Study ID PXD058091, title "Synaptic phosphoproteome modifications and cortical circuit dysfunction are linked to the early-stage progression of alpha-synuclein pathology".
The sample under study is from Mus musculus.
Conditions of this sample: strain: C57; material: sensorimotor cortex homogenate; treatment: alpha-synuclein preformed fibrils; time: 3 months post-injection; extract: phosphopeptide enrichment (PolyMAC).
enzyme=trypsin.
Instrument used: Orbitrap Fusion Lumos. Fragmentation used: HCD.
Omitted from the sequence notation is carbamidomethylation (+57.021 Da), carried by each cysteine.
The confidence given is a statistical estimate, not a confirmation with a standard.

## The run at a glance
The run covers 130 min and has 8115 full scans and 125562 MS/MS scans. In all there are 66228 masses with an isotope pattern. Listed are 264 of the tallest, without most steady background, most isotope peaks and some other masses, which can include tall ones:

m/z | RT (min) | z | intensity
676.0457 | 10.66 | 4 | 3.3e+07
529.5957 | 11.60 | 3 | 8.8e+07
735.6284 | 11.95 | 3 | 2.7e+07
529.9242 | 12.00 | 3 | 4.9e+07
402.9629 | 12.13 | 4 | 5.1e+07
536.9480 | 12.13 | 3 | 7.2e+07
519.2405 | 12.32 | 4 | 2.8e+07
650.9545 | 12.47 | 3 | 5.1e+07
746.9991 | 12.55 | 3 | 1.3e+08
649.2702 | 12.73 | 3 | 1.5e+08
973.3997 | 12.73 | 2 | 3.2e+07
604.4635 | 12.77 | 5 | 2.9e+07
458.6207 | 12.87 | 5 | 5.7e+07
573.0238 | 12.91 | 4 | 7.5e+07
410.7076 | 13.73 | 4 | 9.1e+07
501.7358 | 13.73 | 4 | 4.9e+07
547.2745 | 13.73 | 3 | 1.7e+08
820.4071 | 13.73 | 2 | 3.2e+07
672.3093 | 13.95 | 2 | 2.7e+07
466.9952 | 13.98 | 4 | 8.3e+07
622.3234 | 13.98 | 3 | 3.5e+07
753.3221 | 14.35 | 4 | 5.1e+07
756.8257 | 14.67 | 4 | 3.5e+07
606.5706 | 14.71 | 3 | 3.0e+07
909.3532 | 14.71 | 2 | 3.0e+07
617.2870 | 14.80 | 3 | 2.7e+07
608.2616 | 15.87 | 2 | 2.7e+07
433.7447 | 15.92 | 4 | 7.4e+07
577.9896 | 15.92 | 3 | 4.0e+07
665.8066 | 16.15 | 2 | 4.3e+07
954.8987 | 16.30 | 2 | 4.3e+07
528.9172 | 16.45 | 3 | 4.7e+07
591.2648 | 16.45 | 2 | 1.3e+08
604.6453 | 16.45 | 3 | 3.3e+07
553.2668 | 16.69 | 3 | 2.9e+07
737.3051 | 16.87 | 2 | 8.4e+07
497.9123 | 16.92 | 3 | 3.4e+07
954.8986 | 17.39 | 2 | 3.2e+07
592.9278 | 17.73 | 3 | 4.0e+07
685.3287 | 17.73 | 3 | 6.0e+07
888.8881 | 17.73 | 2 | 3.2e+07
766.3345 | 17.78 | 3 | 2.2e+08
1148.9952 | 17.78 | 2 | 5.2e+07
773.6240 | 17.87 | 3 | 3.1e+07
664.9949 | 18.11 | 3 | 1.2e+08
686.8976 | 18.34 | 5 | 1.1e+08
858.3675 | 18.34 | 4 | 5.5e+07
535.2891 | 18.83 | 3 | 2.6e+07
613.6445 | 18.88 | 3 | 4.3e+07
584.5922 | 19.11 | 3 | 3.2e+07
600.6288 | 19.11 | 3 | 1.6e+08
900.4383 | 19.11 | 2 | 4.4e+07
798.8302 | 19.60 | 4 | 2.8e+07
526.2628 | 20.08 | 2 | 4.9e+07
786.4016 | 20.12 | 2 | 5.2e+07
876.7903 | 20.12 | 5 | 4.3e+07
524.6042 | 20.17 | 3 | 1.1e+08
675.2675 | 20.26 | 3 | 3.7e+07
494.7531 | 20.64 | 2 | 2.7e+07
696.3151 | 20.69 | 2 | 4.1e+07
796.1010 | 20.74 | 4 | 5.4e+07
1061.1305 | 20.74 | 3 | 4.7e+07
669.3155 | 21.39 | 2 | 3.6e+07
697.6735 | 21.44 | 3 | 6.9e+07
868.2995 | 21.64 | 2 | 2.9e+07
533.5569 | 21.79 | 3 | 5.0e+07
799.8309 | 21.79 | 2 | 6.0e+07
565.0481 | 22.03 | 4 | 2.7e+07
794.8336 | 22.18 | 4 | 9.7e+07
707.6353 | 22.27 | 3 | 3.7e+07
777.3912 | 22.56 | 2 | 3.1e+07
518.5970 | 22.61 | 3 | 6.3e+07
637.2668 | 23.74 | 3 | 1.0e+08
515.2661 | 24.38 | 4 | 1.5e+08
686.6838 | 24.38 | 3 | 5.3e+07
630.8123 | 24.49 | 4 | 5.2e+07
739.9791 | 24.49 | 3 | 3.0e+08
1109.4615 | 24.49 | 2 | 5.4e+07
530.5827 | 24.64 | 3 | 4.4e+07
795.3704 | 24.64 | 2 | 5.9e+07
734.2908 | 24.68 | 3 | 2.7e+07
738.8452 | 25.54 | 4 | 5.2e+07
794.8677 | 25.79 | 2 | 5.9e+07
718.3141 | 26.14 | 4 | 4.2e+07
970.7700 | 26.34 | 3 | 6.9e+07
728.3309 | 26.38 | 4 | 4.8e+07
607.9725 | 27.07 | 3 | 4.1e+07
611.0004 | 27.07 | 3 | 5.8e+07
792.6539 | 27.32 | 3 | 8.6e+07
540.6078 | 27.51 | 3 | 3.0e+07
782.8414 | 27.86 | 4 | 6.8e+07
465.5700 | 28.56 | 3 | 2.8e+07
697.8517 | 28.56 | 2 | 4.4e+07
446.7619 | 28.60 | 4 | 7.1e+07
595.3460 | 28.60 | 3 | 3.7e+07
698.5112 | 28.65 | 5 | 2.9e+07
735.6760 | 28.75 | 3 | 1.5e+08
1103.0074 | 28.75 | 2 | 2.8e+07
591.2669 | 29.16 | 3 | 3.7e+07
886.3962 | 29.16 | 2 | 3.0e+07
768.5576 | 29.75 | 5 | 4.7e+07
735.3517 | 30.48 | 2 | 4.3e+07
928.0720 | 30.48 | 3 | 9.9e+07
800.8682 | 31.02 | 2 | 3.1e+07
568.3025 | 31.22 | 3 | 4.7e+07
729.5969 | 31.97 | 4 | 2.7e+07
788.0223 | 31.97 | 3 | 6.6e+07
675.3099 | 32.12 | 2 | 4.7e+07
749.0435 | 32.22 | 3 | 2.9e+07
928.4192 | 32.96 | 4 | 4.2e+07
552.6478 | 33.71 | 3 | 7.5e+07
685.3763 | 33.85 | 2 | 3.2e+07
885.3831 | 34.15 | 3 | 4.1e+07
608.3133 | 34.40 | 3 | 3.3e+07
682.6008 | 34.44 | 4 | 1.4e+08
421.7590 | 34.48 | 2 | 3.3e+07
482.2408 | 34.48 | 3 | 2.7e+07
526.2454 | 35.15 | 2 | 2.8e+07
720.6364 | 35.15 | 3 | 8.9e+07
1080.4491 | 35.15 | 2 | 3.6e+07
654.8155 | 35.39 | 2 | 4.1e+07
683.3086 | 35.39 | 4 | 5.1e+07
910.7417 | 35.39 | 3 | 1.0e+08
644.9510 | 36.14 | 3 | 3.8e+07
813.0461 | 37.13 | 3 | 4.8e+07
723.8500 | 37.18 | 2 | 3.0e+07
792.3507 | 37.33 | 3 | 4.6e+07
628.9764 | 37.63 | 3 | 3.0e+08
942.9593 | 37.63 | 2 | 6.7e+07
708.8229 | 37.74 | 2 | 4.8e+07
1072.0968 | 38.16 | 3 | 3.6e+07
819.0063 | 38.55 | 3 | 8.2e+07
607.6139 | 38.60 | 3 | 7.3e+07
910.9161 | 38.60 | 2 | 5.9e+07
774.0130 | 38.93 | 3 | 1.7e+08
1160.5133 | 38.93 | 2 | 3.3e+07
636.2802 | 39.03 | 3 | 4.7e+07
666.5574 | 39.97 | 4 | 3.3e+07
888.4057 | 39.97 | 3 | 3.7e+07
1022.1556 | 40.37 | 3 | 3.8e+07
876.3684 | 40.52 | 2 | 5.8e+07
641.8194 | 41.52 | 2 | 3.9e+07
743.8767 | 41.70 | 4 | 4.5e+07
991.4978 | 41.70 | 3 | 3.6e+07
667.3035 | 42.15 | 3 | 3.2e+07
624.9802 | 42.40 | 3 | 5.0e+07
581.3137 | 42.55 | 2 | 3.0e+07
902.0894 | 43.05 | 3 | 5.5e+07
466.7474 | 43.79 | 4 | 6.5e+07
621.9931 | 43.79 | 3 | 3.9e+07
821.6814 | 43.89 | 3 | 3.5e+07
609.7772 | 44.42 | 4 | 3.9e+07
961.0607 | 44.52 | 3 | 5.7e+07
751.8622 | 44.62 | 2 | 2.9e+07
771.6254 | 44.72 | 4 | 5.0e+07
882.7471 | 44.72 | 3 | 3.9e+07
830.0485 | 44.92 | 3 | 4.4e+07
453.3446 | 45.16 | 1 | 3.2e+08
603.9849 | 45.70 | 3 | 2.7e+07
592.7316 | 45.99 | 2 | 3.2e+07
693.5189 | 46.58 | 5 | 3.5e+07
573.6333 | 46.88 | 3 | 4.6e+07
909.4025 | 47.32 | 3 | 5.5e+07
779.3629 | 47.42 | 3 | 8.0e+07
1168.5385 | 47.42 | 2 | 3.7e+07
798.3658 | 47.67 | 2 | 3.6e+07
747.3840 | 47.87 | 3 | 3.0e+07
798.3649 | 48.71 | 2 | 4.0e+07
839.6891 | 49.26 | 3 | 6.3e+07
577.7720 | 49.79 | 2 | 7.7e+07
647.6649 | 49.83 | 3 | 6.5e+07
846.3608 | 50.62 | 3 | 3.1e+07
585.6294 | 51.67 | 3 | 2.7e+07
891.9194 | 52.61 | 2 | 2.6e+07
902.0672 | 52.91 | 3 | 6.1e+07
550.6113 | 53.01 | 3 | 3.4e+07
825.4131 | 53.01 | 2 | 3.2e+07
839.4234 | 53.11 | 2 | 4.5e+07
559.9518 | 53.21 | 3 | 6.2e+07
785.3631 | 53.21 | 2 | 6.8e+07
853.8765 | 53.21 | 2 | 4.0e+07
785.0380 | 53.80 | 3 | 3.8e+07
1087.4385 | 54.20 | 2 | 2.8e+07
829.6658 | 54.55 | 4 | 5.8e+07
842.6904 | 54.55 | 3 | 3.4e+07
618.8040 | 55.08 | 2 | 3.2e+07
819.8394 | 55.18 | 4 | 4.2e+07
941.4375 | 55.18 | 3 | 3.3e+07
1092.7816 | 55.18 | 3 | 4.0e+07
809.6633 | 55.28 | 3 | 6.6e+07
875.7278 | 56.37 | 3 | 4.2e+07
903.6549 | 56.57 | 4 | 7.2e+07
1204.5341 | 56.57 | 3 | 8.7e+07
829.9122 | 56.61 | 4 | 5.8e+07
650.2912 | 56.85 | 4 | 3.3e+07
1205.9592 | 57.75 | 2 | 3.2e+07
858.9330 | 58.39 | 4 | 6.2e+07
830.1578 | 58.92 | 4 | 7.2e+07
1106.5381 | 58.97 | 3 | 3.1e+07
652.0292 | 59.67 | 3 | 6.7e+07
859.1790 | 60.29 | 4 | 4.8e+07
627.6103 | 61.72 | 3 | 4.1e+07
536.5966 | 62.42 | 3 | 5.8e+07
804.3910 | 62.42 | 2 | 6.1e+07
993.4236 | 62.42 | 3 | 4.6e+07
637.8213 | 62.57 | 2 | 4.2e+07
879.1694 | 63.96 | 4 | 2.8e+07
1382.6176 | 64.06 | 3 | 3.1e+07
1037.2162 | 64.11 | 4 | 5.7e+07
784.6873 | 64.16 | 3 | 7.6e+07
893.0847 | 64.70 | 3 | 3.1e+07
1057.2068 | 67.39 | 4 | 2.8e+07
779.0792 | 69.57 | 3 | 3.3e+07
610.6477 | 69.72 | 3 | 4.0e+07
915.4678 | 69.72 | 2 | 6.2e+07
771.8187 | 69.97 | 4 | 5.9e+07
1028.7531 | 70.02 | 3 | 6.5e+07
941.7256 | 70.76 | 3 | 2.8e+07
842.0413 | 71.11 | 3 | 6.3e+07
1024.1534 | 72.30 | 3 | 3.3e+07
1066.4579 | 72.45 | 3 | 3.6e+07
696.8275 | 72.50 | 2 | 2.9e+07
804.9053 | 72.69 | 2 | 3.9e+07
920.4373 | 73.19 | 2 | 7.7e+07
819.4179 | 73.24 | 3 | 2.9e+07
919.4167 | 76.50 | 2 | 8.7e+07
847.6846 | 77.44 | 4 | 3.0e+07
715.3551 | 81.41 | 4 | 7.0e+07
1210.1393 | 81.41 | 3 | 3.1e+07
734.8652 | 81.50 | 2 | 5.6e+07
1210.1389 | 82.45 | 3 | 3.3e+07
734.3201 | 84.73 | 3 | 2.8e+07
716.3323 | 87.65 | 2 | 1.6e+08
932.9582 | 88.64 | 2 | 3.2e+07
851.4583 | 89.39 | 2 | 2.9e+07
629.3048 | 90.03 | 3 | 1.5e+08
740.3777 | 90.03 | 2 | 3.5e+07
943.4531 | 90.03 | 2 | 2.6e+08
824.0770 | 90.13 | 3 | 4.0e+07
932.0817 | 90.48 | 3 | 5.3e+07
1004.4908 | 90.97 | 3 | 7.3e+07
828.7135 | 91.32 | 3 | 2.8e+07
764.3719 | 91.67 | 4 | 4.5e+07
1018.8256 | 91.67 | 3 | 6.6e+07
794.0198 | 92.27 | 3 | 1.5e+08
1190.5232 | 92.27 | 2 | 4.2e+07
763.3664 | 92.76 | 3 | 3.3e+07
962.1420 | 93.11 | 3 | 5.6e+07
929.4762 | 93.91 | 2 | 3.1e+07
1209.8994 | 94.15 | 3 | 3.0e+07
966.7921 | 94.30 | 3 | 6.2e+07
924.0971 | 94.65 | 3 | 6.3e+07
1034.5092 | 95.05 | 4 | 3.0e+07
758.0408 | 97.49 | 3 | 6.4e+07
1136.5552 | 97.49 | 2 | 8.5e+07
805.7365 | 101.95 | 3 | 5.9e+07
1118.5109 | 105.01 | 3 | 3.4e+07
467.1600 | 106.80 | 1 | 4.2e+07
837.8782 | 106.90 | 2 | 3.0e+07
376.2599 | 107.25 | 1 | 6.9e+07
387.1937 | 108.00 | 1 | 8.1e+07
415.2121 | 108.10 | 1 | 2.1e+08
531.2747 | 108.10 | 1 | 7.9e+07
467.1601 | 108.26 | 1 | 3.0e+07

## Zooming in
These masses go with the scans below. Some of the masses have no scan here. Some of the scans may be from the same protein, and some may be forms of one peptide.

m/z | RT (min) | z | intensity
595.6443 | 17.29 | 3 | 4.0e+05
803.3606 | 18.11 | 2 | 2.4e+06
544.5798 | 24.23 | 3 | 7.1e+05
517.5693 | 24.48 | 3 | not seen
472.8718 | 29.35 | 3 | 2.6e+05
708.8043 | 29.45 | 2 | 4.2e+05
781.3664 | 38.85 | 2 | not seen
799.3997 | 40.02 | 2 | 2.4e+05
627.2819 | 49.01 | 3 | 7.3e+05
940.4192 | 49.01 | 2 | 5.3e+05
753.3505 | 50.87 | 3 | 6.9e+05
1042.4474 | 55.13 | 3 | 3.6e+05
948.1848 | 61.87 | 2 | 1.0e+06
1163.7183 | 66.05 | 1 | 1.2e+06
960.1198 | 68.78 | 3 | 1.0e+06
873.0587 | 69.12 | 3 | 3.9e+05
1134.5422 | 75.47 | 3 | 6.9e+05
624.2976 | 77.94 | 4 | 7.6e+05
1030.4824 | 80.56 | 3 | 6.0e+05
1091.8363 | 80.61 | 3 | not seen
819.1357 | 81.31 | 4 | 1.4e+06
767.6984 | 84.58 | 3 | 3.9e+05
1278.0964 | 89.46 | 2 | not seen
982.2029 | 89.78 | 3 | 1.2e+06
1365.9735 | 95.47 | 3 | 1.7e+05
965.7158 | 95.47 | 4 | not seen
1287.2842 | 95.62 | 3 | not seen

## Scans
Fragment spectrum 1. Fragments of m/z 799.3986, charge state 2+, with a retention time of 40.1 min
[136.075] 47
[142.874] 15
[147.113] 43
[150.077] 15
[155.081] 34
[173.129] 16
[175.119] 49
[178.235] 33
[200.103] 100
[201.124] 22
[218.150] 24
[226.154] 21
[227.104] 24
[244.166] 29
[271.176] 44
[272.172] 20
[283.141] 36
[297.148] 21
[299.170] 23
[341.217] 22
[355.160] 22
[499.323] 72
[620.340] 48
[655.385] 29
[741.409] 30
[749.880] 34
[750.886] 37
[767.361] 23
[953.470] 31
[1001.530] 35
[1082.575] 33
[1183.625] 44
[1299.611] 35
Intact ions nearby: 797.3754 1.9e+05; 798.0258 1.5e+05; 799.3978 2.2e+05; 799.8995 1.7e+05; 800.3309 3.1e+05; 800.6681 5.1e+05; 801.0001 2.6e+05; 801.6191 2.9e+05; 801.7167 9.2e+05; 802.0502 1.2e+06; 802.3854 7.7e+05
Likeliest peptide: AGAVTSSASLSS[Phospho]PALAK
Chance of being right: 0.65
Also possible: AGAVTSSASLS[Phospho]SPALAK, 0.20; something unlisted, 0.15
Peak identities under the best match:
147.113  y1
200.103  b3
201.124  y2-17
218.150  y2
271.176  a4
299.170  b4
499.323  y5
953.470  y9
1299.611  y13

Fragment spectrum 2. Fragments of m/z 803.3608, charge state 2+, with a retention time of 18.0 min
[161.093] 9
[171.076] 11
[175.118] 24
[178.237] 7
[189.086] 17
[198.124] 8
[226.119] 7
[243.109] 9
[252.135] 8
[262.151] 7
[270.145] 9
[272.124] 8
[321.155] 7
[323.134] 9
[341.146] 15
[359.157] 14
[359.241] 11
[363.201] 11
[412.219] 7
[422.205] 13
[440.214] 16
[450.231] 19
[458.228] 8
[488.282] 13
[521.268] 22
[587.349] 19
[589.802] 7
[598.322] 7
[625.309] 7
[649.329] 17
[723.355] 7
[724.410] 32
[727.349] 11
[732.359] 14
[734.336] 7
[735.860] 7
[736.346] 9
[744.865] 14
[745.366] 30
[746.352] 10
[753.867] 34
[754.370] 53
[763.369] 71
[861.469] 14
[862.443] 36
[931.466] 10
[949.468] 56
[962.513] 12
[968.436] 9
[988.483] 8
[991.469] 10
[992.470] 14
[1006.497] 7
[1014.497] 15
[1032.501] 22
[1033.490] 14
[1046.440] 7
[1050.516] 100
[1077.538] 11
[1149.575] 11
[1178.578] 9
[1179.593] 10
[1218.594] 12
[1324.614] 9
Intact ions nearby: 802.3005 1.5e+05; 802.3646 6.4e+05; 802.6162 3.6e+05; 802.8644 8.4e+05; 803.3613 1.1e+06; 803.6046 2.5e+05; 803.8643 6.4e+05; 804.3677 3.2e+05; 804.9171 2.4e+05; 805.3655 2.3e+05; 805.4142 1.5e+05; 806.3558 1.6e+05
Likeliest peptide: TSTS[Phospho]VTSVNQASTSR
Chance of being right: 0.55
Also possible: TST[Phospho]SVTSVNQASTSR, 0.40; TS[Phospho]TSVTSVNQASTSR, 0.05
Peak identities under the best match:
161.093  a2
171.076  b2-18
175.118  y1
189.086  b2
243.109  int. NQ
262.151  y2
272.124  b3-18
359.157  b4-98
363.201  y3
450.231  y4
458.228  b5-98
521.268  y5
649.329  y6
745.366  b8-98
746.352  y7-17
754.370  parent-98(2+)
763.369  y7
862.443  y8
931.466  y9-18
949.468  y9
1032.501  y10-18
1033.490  y10-17
1050.516  y10
1149.575  y11
1218.594  y12-98

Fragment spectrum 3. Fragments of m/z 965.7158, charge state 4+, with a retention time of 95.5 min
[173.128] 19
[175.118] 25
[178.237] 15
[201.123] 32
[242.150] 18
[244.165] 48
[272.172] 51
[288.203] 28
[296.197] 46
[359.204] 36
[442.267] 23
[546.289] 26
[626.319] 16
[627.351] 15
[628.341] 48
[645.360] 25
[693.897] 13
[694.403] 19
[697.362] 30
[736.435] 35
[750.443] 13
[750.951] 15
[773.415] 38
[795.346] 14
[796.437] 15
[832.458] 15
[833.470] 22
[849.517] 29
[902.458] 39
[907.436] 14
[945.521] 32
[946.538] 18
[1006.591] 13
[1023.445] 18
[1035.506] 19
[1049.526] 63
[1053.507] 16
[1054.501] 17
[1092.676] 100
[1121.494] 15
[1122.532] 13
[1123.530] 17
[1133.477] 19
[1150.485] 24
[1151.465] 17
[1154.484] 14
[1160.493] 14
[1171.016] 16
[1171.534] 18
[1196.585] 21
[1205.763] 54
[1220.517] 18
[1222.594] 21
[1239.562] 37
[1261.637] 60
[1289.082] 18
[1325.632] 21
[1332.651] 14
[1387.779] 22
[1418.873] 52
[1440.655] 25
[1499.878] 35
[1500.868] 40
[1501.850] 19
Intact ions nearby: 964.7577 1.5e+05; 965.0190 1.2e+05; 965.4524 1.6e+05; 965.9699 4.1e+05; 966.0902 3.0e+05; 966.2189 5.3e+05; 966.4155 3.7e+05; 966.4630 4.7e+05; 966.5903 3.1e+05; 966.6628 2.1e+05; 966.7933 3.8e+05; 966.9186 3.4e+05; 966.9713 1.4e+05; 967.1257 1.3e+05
Likeliest peptide: LSLQLPILHHAYLPSIGGVDASCVS[Phospho]PCVS[Phospho]PTASPR
Chance of being right: 0.80
Also possible: something unlisted, 0.20
Peak identities:
173.128  a2
175.118  y1
201.123  b2
272.172  y2
296.197  b3-18
359.204  y3
442.267  b4
628.341  y6
693.897  b12(2+)
694.403  b12(2+)+i
697.362  y7-98
750.443  b13(2+)
750.951  b13(2+)+i
795.346  y7
796.437  y8-98
833.470  b15-18(2+)
1053.507  y10-98
1133.477  y10-18
1220.517  y11-98
1499.878  b13
Probable co-eluting peptide: VTIAQGGVLPNIQAVLLPK [z=2] - y2 244.165, b7 627.351, y10 1092.676, y11 1205.763, y14 1418.873

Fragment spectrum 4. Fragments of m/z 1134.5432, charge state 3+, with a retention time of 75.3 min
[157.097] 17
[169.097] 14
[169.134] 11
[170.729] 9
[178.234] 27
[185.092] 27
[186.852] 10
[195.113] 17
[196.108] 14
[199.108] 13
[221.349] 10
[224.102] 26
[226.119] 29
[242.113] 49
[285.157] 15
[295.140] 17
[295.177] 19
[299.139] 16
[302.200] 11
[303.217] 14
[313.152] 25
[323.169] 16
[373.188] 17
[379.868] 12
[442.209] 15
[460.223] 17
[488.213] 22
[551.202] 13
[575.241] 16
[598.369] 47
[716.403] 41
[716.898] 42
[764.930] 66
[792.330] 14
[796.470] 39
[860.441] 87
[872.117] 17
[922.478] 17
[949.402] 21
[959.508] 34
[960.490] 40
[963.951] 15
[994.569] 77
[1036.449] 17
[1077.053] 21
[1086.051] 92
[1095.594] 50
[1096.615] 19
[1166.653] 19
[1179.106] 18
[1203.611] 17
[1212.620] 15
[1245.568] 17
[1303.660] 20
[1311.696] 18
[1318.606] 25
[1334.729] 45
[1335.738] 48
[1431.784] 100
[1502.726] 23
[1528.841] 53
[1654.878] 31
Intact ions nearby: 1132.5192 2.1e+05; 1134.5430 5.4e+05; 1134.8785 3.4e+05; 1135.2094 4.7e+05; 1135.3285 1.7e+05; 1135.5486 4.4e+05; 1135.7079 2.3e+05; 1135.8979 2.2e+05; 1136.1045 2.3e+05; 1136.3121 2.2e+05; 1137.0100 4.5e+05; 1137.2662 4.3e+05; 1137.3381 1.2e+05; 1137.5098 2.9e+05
Likeliest peptide: SPGAFDMSGVGGSLAESVGS[Phospho]PPPAATPTPTPPTRK
Chance of being right: 0.65
Also possible: SPGAFDMSGVGGSLAES[Phospho]VGSPPPAATPTPTPPTRK, 0.15; SPGAFDMSGVGGS[Phospho]LAESVGSPPPAATPTPTPPTRK, 0.05
Peak identities under the best match:
157.097  a2
169.097  int. PA
185.092  b2
195.113  int. PP
199.108  int. TP
224.102  b3-18
226.119  int. PGA
242.113  b3
285.157  a4
295.140  b4-18
303.217  y2
313.152  b4
373.188  int. PGAF
442.209  b5-18
460.223  b5
488.213  int. PGAFD
575.241  b6
598.369  y5
716.403  y14(2+)
764.930  y15(2+)
796.470  y7
949.402  b10
994.569  y9
1166.653  y11
1245.568  b14-18
1334.729  y13
1335.738  y13+i
1431.784  y14
1528.841  y15
1654.878  y17-98

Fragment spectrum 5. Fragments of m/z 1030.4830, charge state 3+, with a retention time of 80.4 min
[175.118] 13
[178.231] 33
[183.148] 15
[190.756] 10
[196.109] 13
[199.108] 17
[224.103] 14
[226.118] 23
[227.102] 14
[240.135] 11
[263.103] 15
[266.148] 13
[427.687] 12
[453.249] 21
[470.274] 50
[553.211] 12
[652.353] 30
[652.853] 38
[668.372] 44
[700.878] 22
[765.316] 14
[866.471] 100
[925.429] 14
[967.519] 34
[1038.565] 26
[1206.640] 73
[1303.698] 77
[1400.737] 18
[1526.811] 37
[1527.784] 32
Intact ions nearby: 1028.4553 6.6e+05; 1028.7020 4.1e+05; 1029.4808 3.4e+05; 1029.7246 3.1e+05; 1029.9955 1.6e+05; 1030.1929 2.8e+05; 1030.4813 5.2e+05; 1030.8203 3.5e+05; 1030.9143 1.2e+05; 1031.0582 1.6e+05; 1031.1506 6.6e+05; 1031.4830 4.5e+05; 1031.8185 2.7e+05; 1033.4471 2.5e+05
Likeliest peptide: GAFDMSGVGGSLAESVGS[Phospho]PPPAATPTPTPPTR
Chance of being right: 0.80
Also possible: GAFDMSGVGGSLAES[Phospho]VGSPPPAATPTPTPPTR, 0.05; something unlisted, 0.15
Peak identities under the best match:
175.118  y1
199.108  int. TP
240.135  int. PAA
263.103  int. FD
266.148  int. PPA
453.249  y4-17
470.274  y4
652.353  y13(2+)
652.853  y13(2+)+i
668.372  y6
700.878  y14(2+)
765.316  b8
866.471  y8
967.519  y9
1038.565  y10
1206.640  y12
1303.698  y13
1400.737  y14
1526.811  y16-98

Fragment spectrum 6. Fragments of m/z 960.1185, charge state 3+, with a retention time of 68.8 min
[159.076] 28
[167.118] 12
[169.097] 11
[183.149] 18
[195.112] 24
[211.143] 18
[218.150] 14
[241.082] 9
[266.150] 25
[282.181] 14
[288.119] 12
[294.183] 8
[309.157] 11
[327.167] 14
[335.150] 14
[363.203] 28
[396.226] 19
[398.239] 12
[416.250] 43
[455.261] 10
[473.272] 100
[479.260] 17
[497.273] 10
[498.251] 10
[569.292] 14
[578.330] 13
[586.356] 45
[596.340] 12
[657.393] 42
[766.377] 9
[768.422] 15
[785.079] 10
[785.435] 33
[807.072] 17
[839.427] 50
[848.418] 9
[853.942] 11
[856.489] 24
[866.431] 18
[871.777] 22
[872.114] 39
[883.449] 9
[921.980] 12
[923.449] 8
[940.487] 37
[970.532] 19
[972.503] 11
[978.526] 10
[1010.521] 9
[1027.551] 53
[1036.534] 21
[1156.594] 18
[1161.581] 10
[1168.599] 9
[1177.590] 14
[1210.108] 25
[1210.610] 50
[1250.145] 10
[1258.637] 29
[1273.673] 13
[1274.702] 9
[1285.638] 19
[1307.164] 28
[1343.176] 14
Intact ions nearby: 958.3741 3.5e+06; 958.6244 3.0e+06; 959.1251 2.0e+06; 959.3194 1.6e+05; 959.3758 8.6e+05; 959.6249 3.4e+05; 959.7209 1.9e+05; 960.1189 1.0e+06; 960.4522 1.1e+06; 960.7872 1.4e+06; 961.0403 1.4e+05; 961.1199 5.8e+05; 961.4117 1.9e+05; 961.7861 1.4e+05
Likeliest peptide: SAEPLANTVLAS[Phospho]ETEEEGNAQALGPTAK
Chance of being right: 0.70
Also possible: SAEPLANTVLASET[Phospho]EEEGNAQALGPTAK, 0.25; SAEPLANT[Phospho]VLASETEEEGNAQALGPTAK, 0.05
Peak identities under the best match:
159.076  b2
183.149  int. PL-28
211.143  int. PL
218.150  y2
282.181  int. PLA
288.119  b3
327.167  int. GPTA
396.226  int. PLAN
398.239  y4-18
416.250  y4
455.261  y5-18
473.272  y5
497.273  int. PLANT
498.251  b5
569.292  b6
586.356  y6
596.340  int. PLANTV
657.393  y7
766.377  b8-18
768.422  y8-17
856.489  y9
866.431  b9-17
883.449  b9
970.532  y10
978.526  b10-18
1010.521  y11-17
1027.551  y11
1156.594  y12
1285.638  y13

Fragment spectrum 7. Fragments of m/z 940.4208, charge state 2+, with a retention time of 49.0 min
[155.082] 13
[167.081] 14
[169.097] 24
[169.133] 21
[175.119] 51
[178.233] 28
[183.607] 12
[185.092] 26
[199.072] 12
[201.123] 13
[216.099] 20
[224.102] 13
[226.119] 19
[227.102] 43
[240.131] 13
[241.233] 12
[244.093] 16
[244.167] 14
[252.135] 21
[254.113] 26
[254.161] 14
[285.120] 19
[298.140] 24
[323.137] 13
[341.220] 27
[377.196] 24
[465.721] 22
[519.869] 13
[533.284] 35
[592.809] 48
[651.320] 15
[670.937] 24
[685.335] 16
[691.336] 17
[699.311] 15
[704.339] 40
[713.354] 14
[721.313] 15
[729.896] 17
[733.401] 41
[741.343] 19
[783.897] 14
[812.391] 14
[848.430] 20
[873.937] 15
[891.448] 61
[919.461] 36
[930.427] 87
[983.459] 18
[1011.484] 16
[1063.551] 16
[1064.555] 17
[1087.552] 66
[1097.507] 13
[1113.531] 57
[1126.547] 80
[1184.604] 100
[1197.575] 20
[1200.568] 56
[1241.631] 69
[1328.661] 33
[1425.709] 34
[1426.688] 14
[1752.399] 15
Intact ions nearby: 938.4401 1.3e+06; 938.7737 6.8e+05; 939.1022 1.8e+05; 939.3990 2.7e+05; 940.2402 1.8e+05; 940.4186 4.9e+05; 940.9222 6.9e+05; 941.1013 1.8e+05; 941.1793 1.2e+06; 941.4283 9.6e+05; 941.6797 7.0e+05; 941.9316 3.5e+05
Likeliest peptide: ASDT[Phospho]PSGPPAADTVGVAMR
Chance of being right: 0.95
Also possible: AS[Phospho]DTPSGPPAADTVGVAMR, 0.05
Peak identities under the best match:
175.119  y1
252.135  int. GPP
377.196  y3
533.284  y5
592.809  y12(2+)
713.354  y15(2+)
733.401  y7
812.391  y17-98(2+)
848.430  y8
919.461  y9
1087.552  y11
1184.604  y12
1241.631  y13
1328.661  y14
1425.709  y15

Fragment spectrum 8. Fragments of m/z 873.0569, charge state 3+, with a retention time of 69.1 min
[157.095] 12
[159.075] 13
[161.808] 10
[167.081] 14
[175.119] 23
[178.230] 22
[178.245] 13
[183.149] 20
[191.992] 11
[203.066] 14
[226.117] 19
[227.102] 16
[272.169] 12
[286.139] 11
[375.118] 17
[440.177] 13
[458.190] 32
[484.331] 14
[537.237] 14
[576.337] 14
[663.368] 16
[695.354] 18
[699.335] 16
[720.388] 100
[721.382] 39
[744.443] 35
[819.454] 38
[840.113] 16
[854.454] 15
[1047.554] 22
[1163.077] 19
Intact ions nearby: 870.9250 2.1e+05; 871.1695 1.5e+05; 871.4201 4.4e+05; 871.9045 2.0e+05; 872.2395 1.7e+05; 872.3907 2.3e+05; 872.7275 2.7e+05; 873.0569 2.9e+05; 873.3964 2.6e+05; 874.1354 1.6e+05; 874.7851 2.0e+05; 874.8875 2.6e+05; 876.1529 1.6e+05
Likeliest peptide: SDDGLSTASS[Phospho]PEPGTSDLVGSASSALK picked at isotope +1
Chance of being right: 0.50
Also possible: SDDGLSTAS[Phospho]SPEPGTSDLVGSASSALK picked at isotope +1, 0.15; SDDGLS[Phospho]TASSPEPGTSDLVGSASSALK picked at isotope +1, 0.10; SDDGLST[Phospho]ASSPEPGTSDLVGSASSALK picked at isotope +1, 0.05; something unlisted, 0.20
Peak identities under the best match:
203.066  b2
286.139  int. DGL
375.118  b4
458.190  int. PGTSD
576.337  y6
663.368  y7
695.354  y15(2+)
720.388  y8
819.454  y9
1047.554  y11

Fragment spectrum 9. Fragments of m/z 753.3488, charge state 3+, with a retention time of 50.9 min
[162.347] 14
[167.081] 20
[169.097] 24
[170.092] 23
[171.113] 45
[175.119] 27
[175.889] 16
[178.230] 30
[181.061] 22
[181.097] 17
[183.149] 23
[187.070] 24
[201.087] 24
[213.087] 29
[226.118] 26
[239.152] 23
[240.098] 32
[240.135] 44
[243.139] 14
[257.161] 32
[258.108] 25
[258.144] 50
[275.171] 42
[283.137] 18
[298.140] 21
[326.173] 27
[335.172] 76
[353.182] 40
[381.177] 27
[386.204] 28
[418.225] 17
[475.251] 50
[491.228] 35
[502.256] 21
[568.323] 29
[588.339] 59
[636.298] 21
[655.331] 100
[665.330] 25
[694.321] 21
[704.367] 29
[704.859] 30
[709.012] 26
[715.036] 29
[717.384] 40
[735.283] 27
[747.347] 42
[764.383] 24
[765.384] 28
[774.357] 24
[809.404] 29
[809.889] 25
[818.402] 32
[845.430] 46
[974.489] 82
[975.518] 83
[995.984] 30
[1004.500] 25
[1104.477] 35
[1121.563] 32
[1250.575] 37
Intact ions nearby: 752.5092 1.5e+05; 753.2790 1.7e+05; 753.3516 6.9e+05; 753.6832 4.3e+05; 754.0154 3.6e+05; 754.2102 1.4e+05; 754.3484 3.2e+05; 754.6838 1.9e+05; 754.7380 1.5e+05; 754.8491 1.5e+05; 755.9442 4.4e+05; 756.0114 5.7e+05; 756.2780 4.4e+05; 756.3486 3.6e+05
Likeliest peptide: QS[Phospho]SLQQQKEFEQELAEQK
Chance of being right: 0.45
Also possible: QSS[Phospho]LQQQKEFEQELAEQK, 0.45
Peak identities under the best match:
257.161  y2-18
258.144  y2-17
275.171  y2
386.204  y3-18
475.251  y4
588.339  y5
717.384  y6
735.283  b6-17
747.347  parent-18(3+)
809.404  y13-17(2+)
845.430  y7
974.489  y8
1121.563  y9
1250.575  y10

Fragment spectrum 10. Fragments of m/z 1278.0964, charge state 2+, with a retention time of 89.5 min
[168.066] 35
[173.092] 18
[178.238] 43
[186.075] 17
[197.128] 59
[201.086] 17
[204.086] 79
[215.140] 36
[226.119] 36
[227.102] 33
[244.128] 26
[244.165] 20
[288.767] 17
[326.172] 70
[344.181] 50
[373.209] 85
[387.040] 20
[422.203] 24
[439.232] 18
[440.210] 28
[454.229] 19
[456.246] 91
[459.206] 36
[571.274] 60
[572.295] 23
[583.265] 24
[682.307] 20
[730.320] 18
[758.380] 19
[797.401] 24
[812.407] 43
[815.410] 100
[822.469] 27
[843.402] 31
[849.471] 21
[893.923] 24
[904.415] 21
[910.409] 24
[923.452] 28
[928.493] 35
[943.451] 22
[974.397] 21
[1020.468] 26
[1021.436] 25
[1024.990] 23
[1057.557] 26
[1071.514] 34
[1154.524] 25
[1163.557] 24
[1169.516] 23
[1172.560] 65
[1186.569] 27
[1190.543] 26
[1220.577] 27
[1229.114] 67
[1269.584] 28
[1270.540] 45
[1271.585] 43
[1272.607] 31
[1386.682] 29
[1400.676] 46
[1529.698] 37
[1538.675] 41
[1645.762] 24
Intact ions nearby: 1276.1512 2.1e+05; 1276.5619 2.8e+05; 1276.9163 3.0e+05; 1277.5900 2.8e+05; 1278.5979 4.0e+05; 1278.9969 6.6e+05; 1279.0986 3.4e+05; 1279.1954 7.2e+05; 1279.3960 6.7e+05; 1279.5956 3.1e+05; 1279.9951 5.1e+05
Likeliest peptide: ITELDKDLEEVTMQLQDT[Phospho]PEK
Chance of being right: 0.99
Peak identities:
197.128  b2-18
215.140  b2
227.102  int. PE
244.128  int. DK
326.172  b3-18
344.181  b3
373.209  y3
456.246  y4-98
459.206  int. TELD
571.274  y5-98
572.295  b5
797.401  b7-18
812.407  y7-98
815.410  b7
910.409  y7
928.493  b8
943.451  y16-98(2+)
1021.436  y8-17
1057.557  b9
1071.514  y9-98
1172.560  y10-98
1186.569  b10
1229.114  parent-98(2+)
1269.584  parent-17(2+)
1270.540  y10
1386.682  b12
1400.676  y12-98
1529.698  y13-98

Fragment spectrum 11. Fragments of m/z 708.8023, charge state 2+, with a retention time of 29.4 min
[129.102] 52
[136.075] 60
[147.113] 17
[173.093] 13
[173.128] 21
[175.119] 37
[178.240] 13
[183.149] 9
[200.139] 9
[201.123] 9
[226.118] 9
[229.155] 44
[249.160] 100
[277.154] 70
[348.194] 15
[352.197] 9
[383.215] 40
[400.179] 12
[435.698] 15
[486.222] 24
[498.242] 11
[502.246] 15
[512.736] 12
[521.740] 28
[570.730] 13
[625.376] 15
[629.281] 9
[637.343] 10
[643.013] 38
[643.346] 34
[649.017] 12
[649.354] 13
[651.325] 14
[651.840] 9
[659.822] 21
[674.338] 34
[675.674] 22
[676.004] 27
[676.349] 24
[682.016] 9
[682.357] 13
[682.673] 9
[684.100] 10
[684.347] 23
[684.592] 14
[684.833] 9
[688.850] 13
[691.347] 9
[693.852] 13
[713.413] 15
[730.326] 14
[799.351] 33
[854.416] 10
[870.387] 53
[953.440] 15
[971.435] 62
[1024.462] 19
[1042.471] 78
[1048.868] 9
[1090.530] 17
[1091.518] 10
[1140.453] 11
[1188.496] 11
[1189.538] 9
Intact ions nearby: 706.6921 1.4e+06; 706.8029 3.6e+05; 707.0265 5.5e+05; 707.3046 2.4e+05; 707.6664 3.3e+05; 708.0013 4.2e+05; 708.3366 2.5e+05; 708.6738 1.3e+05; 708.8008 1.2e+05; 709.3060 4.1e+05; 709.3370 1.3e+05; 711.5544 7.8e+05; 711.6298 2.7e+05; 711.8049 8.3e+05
Likeliest peptide: YLATAS[Phospho]TMDHAR
Chance of being right: 0.98
Peak identities:
136.075  immonium Y
173.093  int. AT
175.119  y1
249.160  a2
277.154  b2
348.194  b3
383.215  y3
400.179  y7-98(2+)
435.698  y8-98(2+)
486.222  y9-98(2+)
498.242  y4
521.740  y10-98(2+)
570.730  y10(2+)
629.281  y5
659.822  parent-98(2+)
730.326  y6
799.351  y7-98
870.387  y8-98
971.435  y9-98
1042.471  y10-98
1140.453  y10

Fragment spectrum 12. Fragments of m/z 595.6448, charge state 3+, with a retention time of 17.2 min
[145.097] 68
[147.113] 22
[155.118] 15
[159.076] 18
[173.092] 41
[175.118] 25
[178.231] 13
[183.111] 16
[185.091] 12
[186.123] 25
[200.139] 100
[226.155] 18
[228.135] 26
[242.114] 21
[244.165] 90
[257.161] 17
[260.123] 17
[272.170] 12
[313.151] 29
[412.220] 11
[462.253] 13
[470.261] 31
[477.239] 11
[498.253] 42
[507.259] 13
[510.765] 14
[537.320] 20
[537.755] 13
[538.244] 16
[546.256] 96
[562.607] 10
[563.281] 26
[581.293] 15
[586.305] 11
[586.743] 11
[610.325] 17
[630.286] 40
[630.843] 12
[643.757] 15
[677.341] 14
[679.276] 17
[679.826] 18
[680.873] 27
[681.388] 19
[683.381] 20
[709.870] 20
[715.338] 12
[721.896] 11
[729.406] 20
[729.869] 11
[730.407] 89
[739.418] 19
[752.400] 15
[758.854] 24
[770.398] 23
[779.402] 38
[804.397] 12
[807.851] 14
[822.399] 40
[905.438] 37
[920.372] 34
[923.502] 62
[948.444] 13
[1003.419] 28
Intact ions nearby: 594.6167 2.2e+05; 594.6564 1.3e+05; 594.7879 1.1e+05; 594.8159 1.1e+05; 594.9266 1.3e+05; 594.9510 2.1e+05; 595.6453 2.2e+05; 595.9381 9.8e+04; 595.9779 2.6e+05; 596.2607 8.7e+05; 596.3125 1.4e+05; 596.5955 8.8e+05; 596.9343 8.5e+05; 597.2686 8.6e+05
Likeliest peptide: NIVT[Phospho]PRTPPPSQGKGR
Chance of being right: 0.50
Also possible: NIVTPRT[Phospho]PPPSQGKGR, 0.40
Peak identities under the best match:
175.118  y1
200.139  a2
228.135  b2
313.151  int. PSQ
462.253  y9(2+)
507.259  int. PPPSQ
630.843  y12-17(2+)
680.873  y13-98(2+)
729.406  y7
729.869  y13(2+)
730.407  y14-98(2+)
770.398  y14-18(2+)
779.402  y14(2+)
923.502  y9

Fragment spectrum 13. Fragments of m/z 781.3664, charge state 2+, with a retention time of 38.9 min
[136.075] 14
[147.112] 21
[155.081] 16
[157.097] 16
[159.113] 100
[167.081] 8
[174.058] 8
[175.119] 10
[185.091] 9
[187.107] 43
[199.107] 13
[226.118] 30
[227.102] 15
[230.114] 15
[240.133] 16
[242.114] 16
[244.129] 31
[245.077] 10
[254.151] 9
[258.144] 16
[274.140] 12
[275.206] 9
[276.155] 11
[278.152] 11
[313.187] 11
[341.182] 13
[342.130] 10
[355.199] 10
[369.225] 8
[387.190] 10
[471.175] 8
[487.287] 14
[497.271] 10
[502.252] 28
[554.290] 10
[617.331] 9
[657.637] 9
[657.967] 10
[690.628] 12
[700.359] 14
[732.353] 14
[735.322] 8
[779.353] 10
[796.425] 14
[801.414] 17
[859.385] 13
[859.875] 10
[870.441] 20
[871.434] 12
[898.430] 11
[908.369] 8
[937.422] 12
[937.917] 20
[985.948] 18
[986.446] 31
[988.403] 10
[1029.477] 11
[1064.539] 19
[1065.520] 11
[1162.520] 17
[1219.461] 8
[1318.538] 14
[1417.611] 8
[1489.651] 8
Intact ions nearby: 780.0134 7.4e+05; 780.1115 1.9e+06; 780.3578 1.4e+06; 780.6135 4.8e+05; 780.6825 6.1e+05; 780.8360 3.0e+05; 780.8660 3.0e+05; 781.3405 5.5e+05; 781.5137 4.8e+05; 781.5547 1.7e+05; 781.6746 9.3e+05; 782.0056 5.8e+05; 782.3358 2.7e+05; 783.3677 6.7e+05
Likeliest peptide: GVDKPPS[Phospho]PSPIEMK
Chance of being right: 0.90
Peak identities:
147.112  y1
157.097  b2
244.129  a3
278.152  y2
497.271  b5
617.331  y5
801.414  y7
870.441  y8-98
1064.539  y10-98
1162.520  y10

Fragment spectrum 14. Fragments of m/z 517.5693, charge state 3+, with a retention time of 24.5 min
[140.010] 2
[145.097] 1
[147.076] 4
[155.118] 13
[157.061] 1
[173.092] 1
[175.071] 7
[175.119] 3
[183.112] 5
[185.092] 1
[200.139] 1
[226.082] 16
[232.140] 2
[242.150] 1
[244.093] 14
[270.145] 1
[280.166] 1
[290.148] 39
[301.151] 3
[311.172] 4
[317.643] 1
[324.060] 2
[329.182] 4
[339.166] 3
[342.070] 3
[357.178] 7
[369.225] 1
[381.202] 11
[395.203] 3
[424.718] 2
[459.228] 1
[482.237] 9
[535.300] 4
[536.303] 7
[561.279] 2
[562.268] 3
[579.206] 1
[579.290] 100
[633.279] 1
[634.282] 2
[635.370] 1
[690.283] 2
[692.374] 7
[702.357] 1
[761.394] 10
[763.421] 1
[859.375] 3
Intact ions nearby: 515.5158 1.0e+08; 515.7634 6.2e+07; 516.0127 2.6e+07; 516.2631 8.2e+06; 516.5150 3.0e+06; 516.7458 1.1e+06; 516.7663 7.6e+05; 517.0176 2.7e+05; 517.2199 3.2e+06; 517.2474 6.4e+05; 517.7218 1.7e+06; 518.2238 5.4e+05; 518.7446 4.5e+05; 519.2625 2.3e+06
Likeliest peptide: no reliable match

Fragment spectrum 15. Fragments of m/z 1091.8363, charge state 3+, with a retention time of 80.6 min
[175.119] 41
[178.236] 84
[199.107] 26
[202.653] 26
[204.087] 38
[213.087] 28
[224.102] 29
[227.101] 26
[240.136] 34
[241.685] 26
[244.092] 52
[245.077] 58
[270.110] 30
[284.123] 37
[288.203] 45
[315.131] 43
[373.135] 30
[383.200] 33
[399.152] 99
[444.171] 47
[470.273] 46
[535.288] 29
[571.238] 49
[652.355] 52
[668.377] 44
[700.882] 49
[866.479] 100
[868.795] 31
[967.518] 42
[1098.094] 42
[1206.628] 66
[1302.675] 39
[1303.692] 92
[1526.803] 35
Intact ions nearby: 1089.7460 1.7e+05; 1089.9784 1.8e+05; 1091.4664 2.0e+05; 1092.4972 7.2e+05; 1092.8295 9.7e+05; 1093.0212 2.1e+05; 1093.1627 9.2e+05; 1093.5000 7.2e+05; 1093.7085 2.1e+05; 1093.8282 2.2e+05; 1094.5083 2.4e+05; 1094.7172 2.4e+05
Likeliest peptide: S[Phospho]PGAFDMSGVGGSLAESVGSPPPAATPTPTPPTR
Chance of being right: 0.35
Also possible: SPGAFDMSGVGGSLAESVGS[Phospho]PPPAATPTPTPPTR, 0.30; SPGAFDMS[Phospho]GVGGSLAESVGSPPPAATPTPTPPTR, 0.10; SPGAFDMSGVGGSLAES[Phospho]VGSPPPAATPTPTPPTR, 0.05; something unlisted, 0.20
Peak identities under the best match:
175.119  y1
224.102  b3-98
240.136  int. PAA
470.273  y4
535.288  int. PPPAAT
652.355  y13(2+)
668.377  y6
700.882  y14(2+)
866.479  y8
967.518  y9
1206.628  y12
1303.692  y13
1526.803  y16-18

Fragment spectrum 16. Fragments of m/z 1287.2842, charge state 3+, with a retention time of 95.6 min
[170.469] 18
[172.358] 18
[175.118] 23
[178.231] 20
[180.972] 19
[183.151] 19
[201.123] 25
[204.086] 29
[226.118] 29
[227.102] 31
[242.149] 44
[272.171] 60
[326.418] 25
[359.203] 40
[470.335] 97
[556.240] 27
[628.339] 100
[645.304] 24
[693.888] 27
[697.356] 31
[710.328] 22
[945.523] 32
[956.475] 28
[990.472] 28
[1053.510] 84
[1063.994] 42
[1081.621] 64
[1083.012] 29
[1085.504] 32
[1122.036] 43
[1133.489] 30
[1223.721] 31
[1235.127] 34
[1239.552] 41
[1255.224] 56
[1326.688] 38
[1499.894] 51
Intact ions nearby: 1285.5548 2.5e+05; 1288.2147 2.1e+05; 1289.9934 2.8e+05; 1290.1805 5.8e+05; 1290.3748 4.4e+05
Likeliest peptide: LSLQLPILHHAYLPSIGGVDASCVS[Phospho]PCVS[Phospho]PTASPR
Chance of being right: 0.70
Also possible: LSLQLPILHHAYLPSIGGVDAS[Phospho]CVSPCVS[Phospho]PTASPR, 0.05; LSLQLPILHHAYLPS[Phospho]IGGVDASCVSPCVS[Phospho]PTASPR, 0.05; something unlisted, 0.20
Peak identities under the best match:
175.118  y1
201.123  b2
272.171  y2
359.203  y3
628.339  y6
697.356  y7-98
1053.510  y10-98
1223.721  b11

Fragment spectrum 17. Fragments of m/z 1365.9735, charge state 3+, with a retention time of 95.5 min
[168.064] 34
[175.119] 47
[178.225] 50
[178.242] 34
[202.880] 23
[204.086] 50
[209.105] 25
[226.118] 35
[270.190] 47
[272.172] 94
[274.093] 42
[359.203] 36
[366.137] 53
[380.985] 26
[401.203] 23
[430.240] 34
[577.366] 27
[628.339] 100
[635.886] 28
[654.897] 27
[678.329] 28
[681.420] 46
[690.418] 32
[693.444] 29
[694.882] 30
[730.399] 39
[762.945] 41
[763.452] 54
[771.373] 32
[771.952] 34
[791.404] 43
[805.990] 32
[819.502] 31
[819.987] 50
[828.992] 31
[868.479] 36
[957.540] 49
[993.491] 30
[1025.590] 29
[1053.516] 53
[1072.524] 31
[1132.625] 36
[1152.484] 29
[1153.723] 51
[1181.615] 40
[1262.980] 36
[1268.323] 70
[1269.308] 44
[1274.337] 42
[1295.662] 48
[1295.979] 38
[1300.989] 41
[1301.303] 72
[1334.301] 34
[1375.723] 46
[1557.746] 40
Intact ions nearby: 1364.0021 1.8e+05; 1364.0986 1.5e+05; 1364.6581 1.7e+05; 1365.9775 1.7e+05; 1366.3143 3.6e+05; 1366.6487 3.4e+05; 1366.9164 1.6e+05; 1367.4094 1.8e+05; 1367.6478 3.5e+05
Likeliest peptide: RLS[Phospho]LQLPILHHAYLPSIGGVDASCVS[Phospho]PCVS[Phospho]PTASPR
Chance of being right: 0.70
Also possible: RLS[Phospho]LQLPILHHAYLPSIGGVDAS[Phospho]CVSPCVS[Phospho]PTASPR, 0.10; RLS[Phospho]LQLPILHHAYLPS[Phospho]IGGVDASCVSPCVS[Phospho]PTASPR, 0.10
Peak identities under the best match:
175.119  y1
270.190  b2
272.172  y2
359.203  y3
430.240  y4
577.366  b10-98(2+)
628.339  y6
678.329  b5
681.420  b12-98(2+)
693.444  b6-98
694.882  b11(2+)
730.399  b12(2+)
762.945  b13-98(2+)
763.452  b13-98(2+)+i
791.404  b6
868.479  b14(2+)
1053.516  y10-98
1153.723  b10-98

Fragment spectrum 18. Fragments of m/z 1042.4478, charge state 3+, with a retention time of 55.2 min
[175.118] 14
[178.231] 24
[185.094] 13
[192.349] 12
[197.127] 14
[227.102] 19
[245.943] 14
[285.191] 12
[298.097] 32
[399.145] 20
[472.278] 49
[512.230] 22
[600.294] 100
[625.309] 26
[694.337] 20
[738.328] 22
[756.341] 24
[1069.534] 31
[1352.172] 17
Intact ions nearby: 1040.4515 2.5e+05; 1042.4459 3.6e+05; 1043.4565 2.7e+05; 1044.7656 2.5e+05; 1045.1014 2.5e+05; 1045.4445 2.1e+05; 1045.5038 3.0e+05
Likeliest peptide: CHTLLSPVTEESGEEGTNSEISS[Phospho]PPACR picked at isotope +1
Chance of being right: 0.70
Also possible: CHTLLSPVTEESGEEGTNSEIS[Phospho]SPPACR picked at isotope +1, 0.15; something unlisted, 0.15
Peak identities under the best match:
175.118  y1
185.094  int. SP
197.127  int. PV
298.097  b2
399.145  b3
512.230  b4
600.294  y5
625.309  b5
694.337  b6-18
756.341  y7-98

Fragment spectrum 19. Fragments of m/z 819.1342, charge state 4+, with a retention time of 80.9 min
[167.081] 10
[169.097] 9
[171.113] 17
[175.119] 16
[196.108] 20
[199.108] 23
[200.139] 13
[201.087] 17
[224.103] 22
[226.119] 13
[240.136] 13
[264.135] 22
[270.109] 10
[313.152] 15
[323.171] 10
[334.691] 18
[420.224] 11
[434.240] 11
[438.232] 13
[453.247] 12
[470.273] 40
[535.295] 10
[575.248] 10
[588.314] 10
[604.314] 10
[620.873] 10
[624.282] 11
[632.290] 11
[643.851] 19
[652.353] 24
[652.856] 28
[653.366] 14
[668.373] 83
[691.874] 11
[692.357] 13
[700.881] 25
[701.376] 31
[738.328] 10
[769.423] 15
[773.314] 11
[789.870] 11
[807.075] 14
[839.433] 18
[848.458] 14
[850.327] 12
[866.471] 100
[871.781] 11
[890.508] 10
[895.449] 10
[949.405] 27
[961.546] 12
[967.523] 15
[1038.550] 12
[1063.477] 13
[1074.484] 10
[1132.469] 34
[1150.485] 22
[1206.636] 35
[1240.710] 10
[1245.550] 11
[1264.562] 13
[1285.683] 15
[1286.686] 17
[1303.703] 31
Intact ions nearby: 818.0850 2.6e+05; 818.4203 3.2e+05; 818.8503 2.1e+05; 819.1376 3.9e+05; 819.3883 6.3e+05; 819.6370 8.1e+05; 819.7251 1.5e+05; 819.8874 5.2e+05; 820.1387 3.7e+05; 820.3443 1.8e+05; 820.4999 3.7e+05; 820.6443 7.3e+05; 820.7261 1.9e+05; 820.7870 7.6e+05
Likeliest peptide: SPGAFDMSGVGGSLAESVGS[Phospho]PPPAATPTPTPPTR
Chance of being right: 0.50
Also possible: SPGAFDMSGVGGSLAES[Phospho]VGSPPPAATPTPTPPTR, 0.40
Peak identities under the best match:
167.081  b2-18
169.097  int. PA
171.113  int. TP-28
175.119  y1
199.108  int. TP
201.087  int. AE
224.103  b3-18
226.119  int. PGA
240.136  int. PAA
313.152  b4
334.691  y6(2+)
434.240  int. PPPAA
438.232  int. PPAAT
453.247  y4-17
470.273  y4
575.248  b6
643.851  y13-17(2+)
652.353  y13(2+)
652.856  y13(2+)+i
668.373  y6
691.874  y14-18(2+)
692.357  y14-17(2+)
700.881  y14(2+)
769.423  y7
848.458  y8-18
866.471  y8
949.405  b10
967.523  y9
1038.550  y10
1132.469  b13-18
1150.485  b13
1206.636  y12
1245.550  b14-18
1285.683  y13-18
1286.686  y13-17
1303.703  y13

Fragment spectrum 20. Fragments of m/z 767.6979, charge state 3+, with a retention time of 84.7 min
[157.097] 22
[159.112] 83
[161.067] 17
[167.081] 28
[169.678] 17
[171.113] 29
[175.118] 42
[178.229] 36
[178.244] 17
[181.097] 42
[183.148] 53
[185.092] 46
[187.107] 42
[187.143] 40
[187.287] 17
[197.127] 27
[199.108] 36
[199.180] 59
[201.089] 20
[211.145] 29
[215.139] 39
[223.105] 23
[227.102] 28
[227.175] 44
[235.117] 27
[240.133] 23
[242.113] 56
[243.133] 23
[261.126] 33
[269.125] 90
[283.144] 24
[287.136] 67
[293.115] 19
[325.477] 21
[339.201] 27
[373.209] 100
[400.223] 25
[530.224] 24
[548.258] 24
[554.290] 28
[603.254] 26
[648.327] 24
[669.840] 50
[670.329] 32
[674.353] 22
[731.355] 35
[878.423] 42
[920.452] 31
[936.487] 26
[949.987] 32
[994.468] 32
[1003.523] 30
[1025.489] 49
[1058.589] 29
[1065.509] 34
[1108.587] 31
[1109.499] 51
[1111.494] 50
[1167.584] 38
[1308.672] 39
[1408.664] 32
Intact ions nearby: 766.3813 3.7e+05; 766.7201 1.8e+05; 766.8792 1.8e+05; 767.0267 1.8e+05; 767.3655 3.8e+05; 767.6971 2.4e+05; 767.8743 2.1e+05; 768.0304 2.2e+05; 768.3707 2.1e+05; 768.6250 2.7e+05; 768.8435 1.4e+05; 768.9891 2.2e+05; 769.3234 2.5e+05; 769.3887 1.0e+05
Likeliest peptide: AGS[Phospho]LKDPDVAELFFKDDPEK
Chance of being right: 0.99
Peak identities:
187.107  y3(2+)
269.125  b5(2+)
373.209  y3
554.290  b6-98
603.254  y5
669.840  y11(2+)
731.355  y6
878.423  y7
936.487  b10-98
1003.523  y17(2+)
1025.489  y8
1065.509  b11-98

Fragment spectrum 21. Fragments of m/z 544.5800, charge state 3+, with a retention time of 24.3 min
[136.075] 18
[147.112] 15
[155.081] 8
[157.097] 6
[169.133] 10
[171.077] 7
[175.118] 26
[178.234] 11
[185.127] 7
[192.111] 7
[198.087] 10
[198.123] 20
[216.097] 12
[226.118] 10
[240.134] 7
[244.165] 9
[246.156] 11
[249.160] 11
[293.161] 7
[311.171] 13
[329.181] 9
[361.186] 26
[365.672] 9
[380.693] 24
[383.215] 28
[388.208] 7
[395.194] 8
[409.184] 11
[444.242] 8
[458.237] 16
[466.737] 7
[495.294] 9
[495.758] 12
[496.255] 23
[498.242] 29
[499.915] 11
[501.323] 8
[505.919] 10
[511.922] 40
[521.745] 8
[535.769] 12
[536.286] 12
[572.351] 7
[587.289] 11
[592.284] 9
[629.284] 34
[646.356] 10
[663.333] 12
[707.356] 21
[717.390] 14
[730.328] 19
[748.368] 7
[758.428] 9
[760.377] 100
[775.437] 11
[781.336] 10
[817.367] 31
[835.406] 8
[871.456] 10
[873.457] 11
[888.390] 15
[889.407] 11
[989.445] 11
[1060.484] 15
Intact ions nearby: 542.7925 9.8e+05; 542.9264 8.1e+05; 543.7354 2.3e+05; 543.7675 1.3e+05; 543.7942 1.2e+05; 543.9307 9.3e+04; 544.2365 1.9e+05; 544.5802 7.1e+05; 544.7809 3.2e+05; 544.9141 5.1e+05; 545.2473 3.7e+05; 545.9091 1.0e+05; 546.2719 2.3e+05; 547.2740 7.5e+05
Against scan 11, the neutral mass is about 215.13 Da heavier. Shared peaks include that scan's y1, y3, y4, y5 and y6.
Likeliest peptide: S[Phospho]KYLATASTMDHAR
Chance of being right: 0.99
Peak identities:
136.075  immonium Y
175.118  y1
185.127  int. LA
192.111  y3(2+)
198.123  b2-98
246.156  y2
361.186  b3-98
365.672  y6(2+)
383.215  y3
409.184  y7(2+)
498.242  y4
511.922  parent-98(3+)
521.745  y10-18(2+)
587.289  y11(2+)
629.284  y5
646.356  b6-98
717.390  b7-98
730.328  y6
817.367  y7
888.390  y8
989.445  y9
1060.484  y10

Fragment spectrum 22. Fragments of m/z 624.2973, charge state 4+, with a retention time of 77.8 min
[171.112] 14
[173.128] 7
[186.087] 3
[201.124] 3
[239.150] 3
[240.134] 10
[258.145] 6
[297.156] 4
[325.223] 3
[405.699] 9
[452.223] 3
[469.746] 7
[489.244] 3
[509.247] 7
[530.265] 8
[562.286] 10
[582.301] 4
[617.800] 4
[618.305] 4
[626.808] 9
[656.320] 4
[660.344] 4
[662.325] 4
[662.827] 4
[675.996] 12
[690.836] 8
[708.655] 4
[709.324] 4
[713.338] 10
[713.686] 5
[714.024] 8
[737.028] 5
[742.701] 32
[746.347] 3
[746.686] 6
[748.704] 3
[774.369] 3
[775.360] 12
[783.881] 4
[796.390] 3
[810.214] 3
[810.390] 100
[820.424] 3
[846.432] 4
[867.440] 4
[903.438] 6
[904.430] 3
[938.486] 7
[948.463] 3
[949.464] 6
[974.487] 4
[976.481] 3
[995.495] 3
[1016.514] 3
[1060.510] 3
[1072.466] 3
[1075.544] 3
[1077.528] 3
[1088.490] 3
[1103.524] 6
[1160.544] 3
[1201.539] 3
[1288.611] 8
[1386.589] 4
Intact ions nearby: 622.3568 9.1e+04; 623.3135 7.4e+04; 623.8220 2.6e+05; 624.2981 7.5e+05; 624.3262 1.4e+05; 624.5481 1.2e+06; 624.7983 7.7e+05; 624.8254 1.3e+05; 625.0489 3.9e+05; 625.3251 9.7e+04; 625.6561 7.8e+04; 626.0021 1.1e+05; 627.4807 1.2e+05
Likeliest peptide: GLSLSRFS[Phospho]WGAEGQKPGFGYGGR
Chance of being right: 0.55
Also possible: GLSLS[Phospho]RFSWGAEGQKPGFGYGGR, 0.35
Peak identities under the best match:
171.112  b2
173.128  int. LS-28
186.087  int. GQ
201.124  int. LS
240.134  b3-18
258.145  b3
405.699  y8(2+)
452.223  y4
469.746  y9(2+)
509.247  y5
562.286  y11(2+)
617.800  y12-18(2+)
618.305  y12-18(2+)+i
626.808  y12(2+)
656.320  y6
662.325  y13(2+)
662.827  y13(2+)+i
690.836  y14(2+)
708.655  y19(3+)
713.338  y7
746.347  y20(3+)
746.686  y20(3+)+i
775.360  y21(3+)
783.881  y15(2+)
810.390  y8
938.486  y9
1160.544  b22(2+)

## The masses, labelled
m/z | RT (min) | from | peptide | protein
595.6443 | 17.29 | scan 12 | NIVT[Phospho]PRTPPPSQGKGR (site uncertain) | Mbp
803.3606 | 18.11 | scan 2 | TSTS[Phospho]VTSVNQASTSR (site uncertain) | Gabbr2
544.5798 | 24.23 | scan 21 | S[Phospho]KYLATASTMDHAR | Mbp (or a close relative)
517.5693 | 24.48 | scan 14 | unknown | -
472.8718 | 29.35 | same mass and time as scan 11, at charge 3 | YLATAS[Phospho]TMDHAR | Mbp (or a close relative)
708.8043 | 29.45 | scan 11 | YLATAS[Phospho]TMDHAR | Mbp (or a close relative)
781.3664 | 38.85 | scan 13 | GVDKPPS[Phospho]PSPIEMK | Bcl11a
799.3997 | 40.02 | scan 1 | AGAVTSSASLSS[Phospho]PALAK (site uncertain) | Tcof1
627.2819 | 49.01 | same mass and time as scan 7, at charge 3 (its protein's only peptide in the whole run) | ASDT[Phospho]PSGPPAADTVGVAMR (site uncertain) | Rpap1 (rests on one peptide)
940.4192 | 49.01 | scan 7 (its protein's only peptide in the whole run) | ASDT[Phospho]PSGPPAADTVGVAMR (site uncertain) | Rpap1 (rests on one peptide)
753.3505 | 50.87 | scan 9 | QS[Phospho]SLQQQKEFEQELAEQK (site uncertain) | Syne1
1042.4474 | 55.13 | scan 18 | CHTLLSPVTEESGEEGTNSEISS[Phospho]PPACR picked at isotope +1 (site uncertain) | Syne1
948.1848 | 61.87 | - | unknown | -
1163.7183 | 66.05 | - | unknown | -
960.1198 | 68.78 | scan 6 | SAEPLANTVLAS[Phospho]ETEEEGNAQALGPTAK (site uncertain) | Tcof1
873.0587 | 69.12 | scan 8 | SDDGLSTASS[Phospho]PEPGTSDLVGSASSALK picked at isotope +1 (site uncertain) | Bcl11a
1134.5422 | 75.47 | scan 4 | SPGAFDMSGVGGSLAESVGS[Phospho]PPPAATPTPTPPTRK (site uncertain) | Epn1
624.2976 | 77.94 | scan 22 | GLSLSRFS[Phospho]WGAEGQKPGFGYGGR (site uncertain) | Mbp (or a close relative)
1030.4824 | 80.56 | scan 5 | GAFDMSGVGGSLAESVGS[Phospho]PPPAATPTPTPPTR (site uncertain) | Epn1
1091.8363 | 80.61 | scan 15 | S[Phospho]PGAFDMSGVGGSLAESVGSPPPAATPTPTPPTR (site uncertain) | Epn1
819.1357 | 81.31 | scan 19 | SPGAFDMSGVGGSLAESVGS[Phospho]PPPAATPTPTPPTR (site uncertain) | Epn1
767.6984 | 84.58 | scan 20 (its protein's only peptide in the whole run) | AGS[Phospho]LKDPDVAELFFKDDPEK | Taok2 (rests on one peptide)
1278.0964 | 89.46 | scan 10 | ITELDKDLEEVTMQLQDT[Phospho]PEK | Gabbr2
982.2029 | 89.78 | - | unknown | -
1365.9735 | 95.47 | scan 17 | RLS[Phospho]LQLPILHHAYLPSIGGVDASCVS[Phospho]PCVS[Phospho]PTASPR (site uncertain) | Gabbr2
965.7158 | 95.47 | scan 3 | LSLQLPILHHAYLPSIGGVDASCVS[Phospho]PCVS[Phospho]PTASPR (uncertain) | Gabbr2, if the peptide is right
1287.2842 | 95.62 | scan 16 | LSLQLPILHHAYLPSIGGVDASCVS[Phospho]PCVS[Phospho]PTASPR (site uncertain) | Gabbr2

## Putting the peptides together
- Scans 1 and 6: 2 peptides of Treacle protein (Tcof1, O08784). These scans cover residues 158-185 and 582-598 of its 1320 residues.
- Scans 2, 10, 16 and 17: 4 peptides of Gamma-aminobutyric acid type B receptor subunit 2 (Gabbr2, Q80T41). These scans cover residues 772-786, 801-821 and 890-925 of its 940 residues. Scan 3 may belong here too.
- Scans 4, 5, 15 and 19: 3 peptides of Epsin-1 (Epn1, Q80VP1). These scans cover residues 434-468 of its 575 residues.
- Scans 8 and 13: 2 peptides of BCL11 transcription factor A (Bcl11a, Q9QYE3). These scans cover residues 80-93 and 438-464 of its 835 residues.
- Scans 9 and 18: 2 peptides of Nesprin-1 (Syne1, Q6ZWR6). These scans cover residues 5862-5889 and 6237-6254 of its 8799 residues.
- Scans 11, 12, 21 and 22: 4 peptides of Isoform 4 of Myelin basic protein (Mbp, P04370-4). These scans cover residues 11-24 and 116-154 of its 195 residues. 3 of the peptides could also come from a close relative.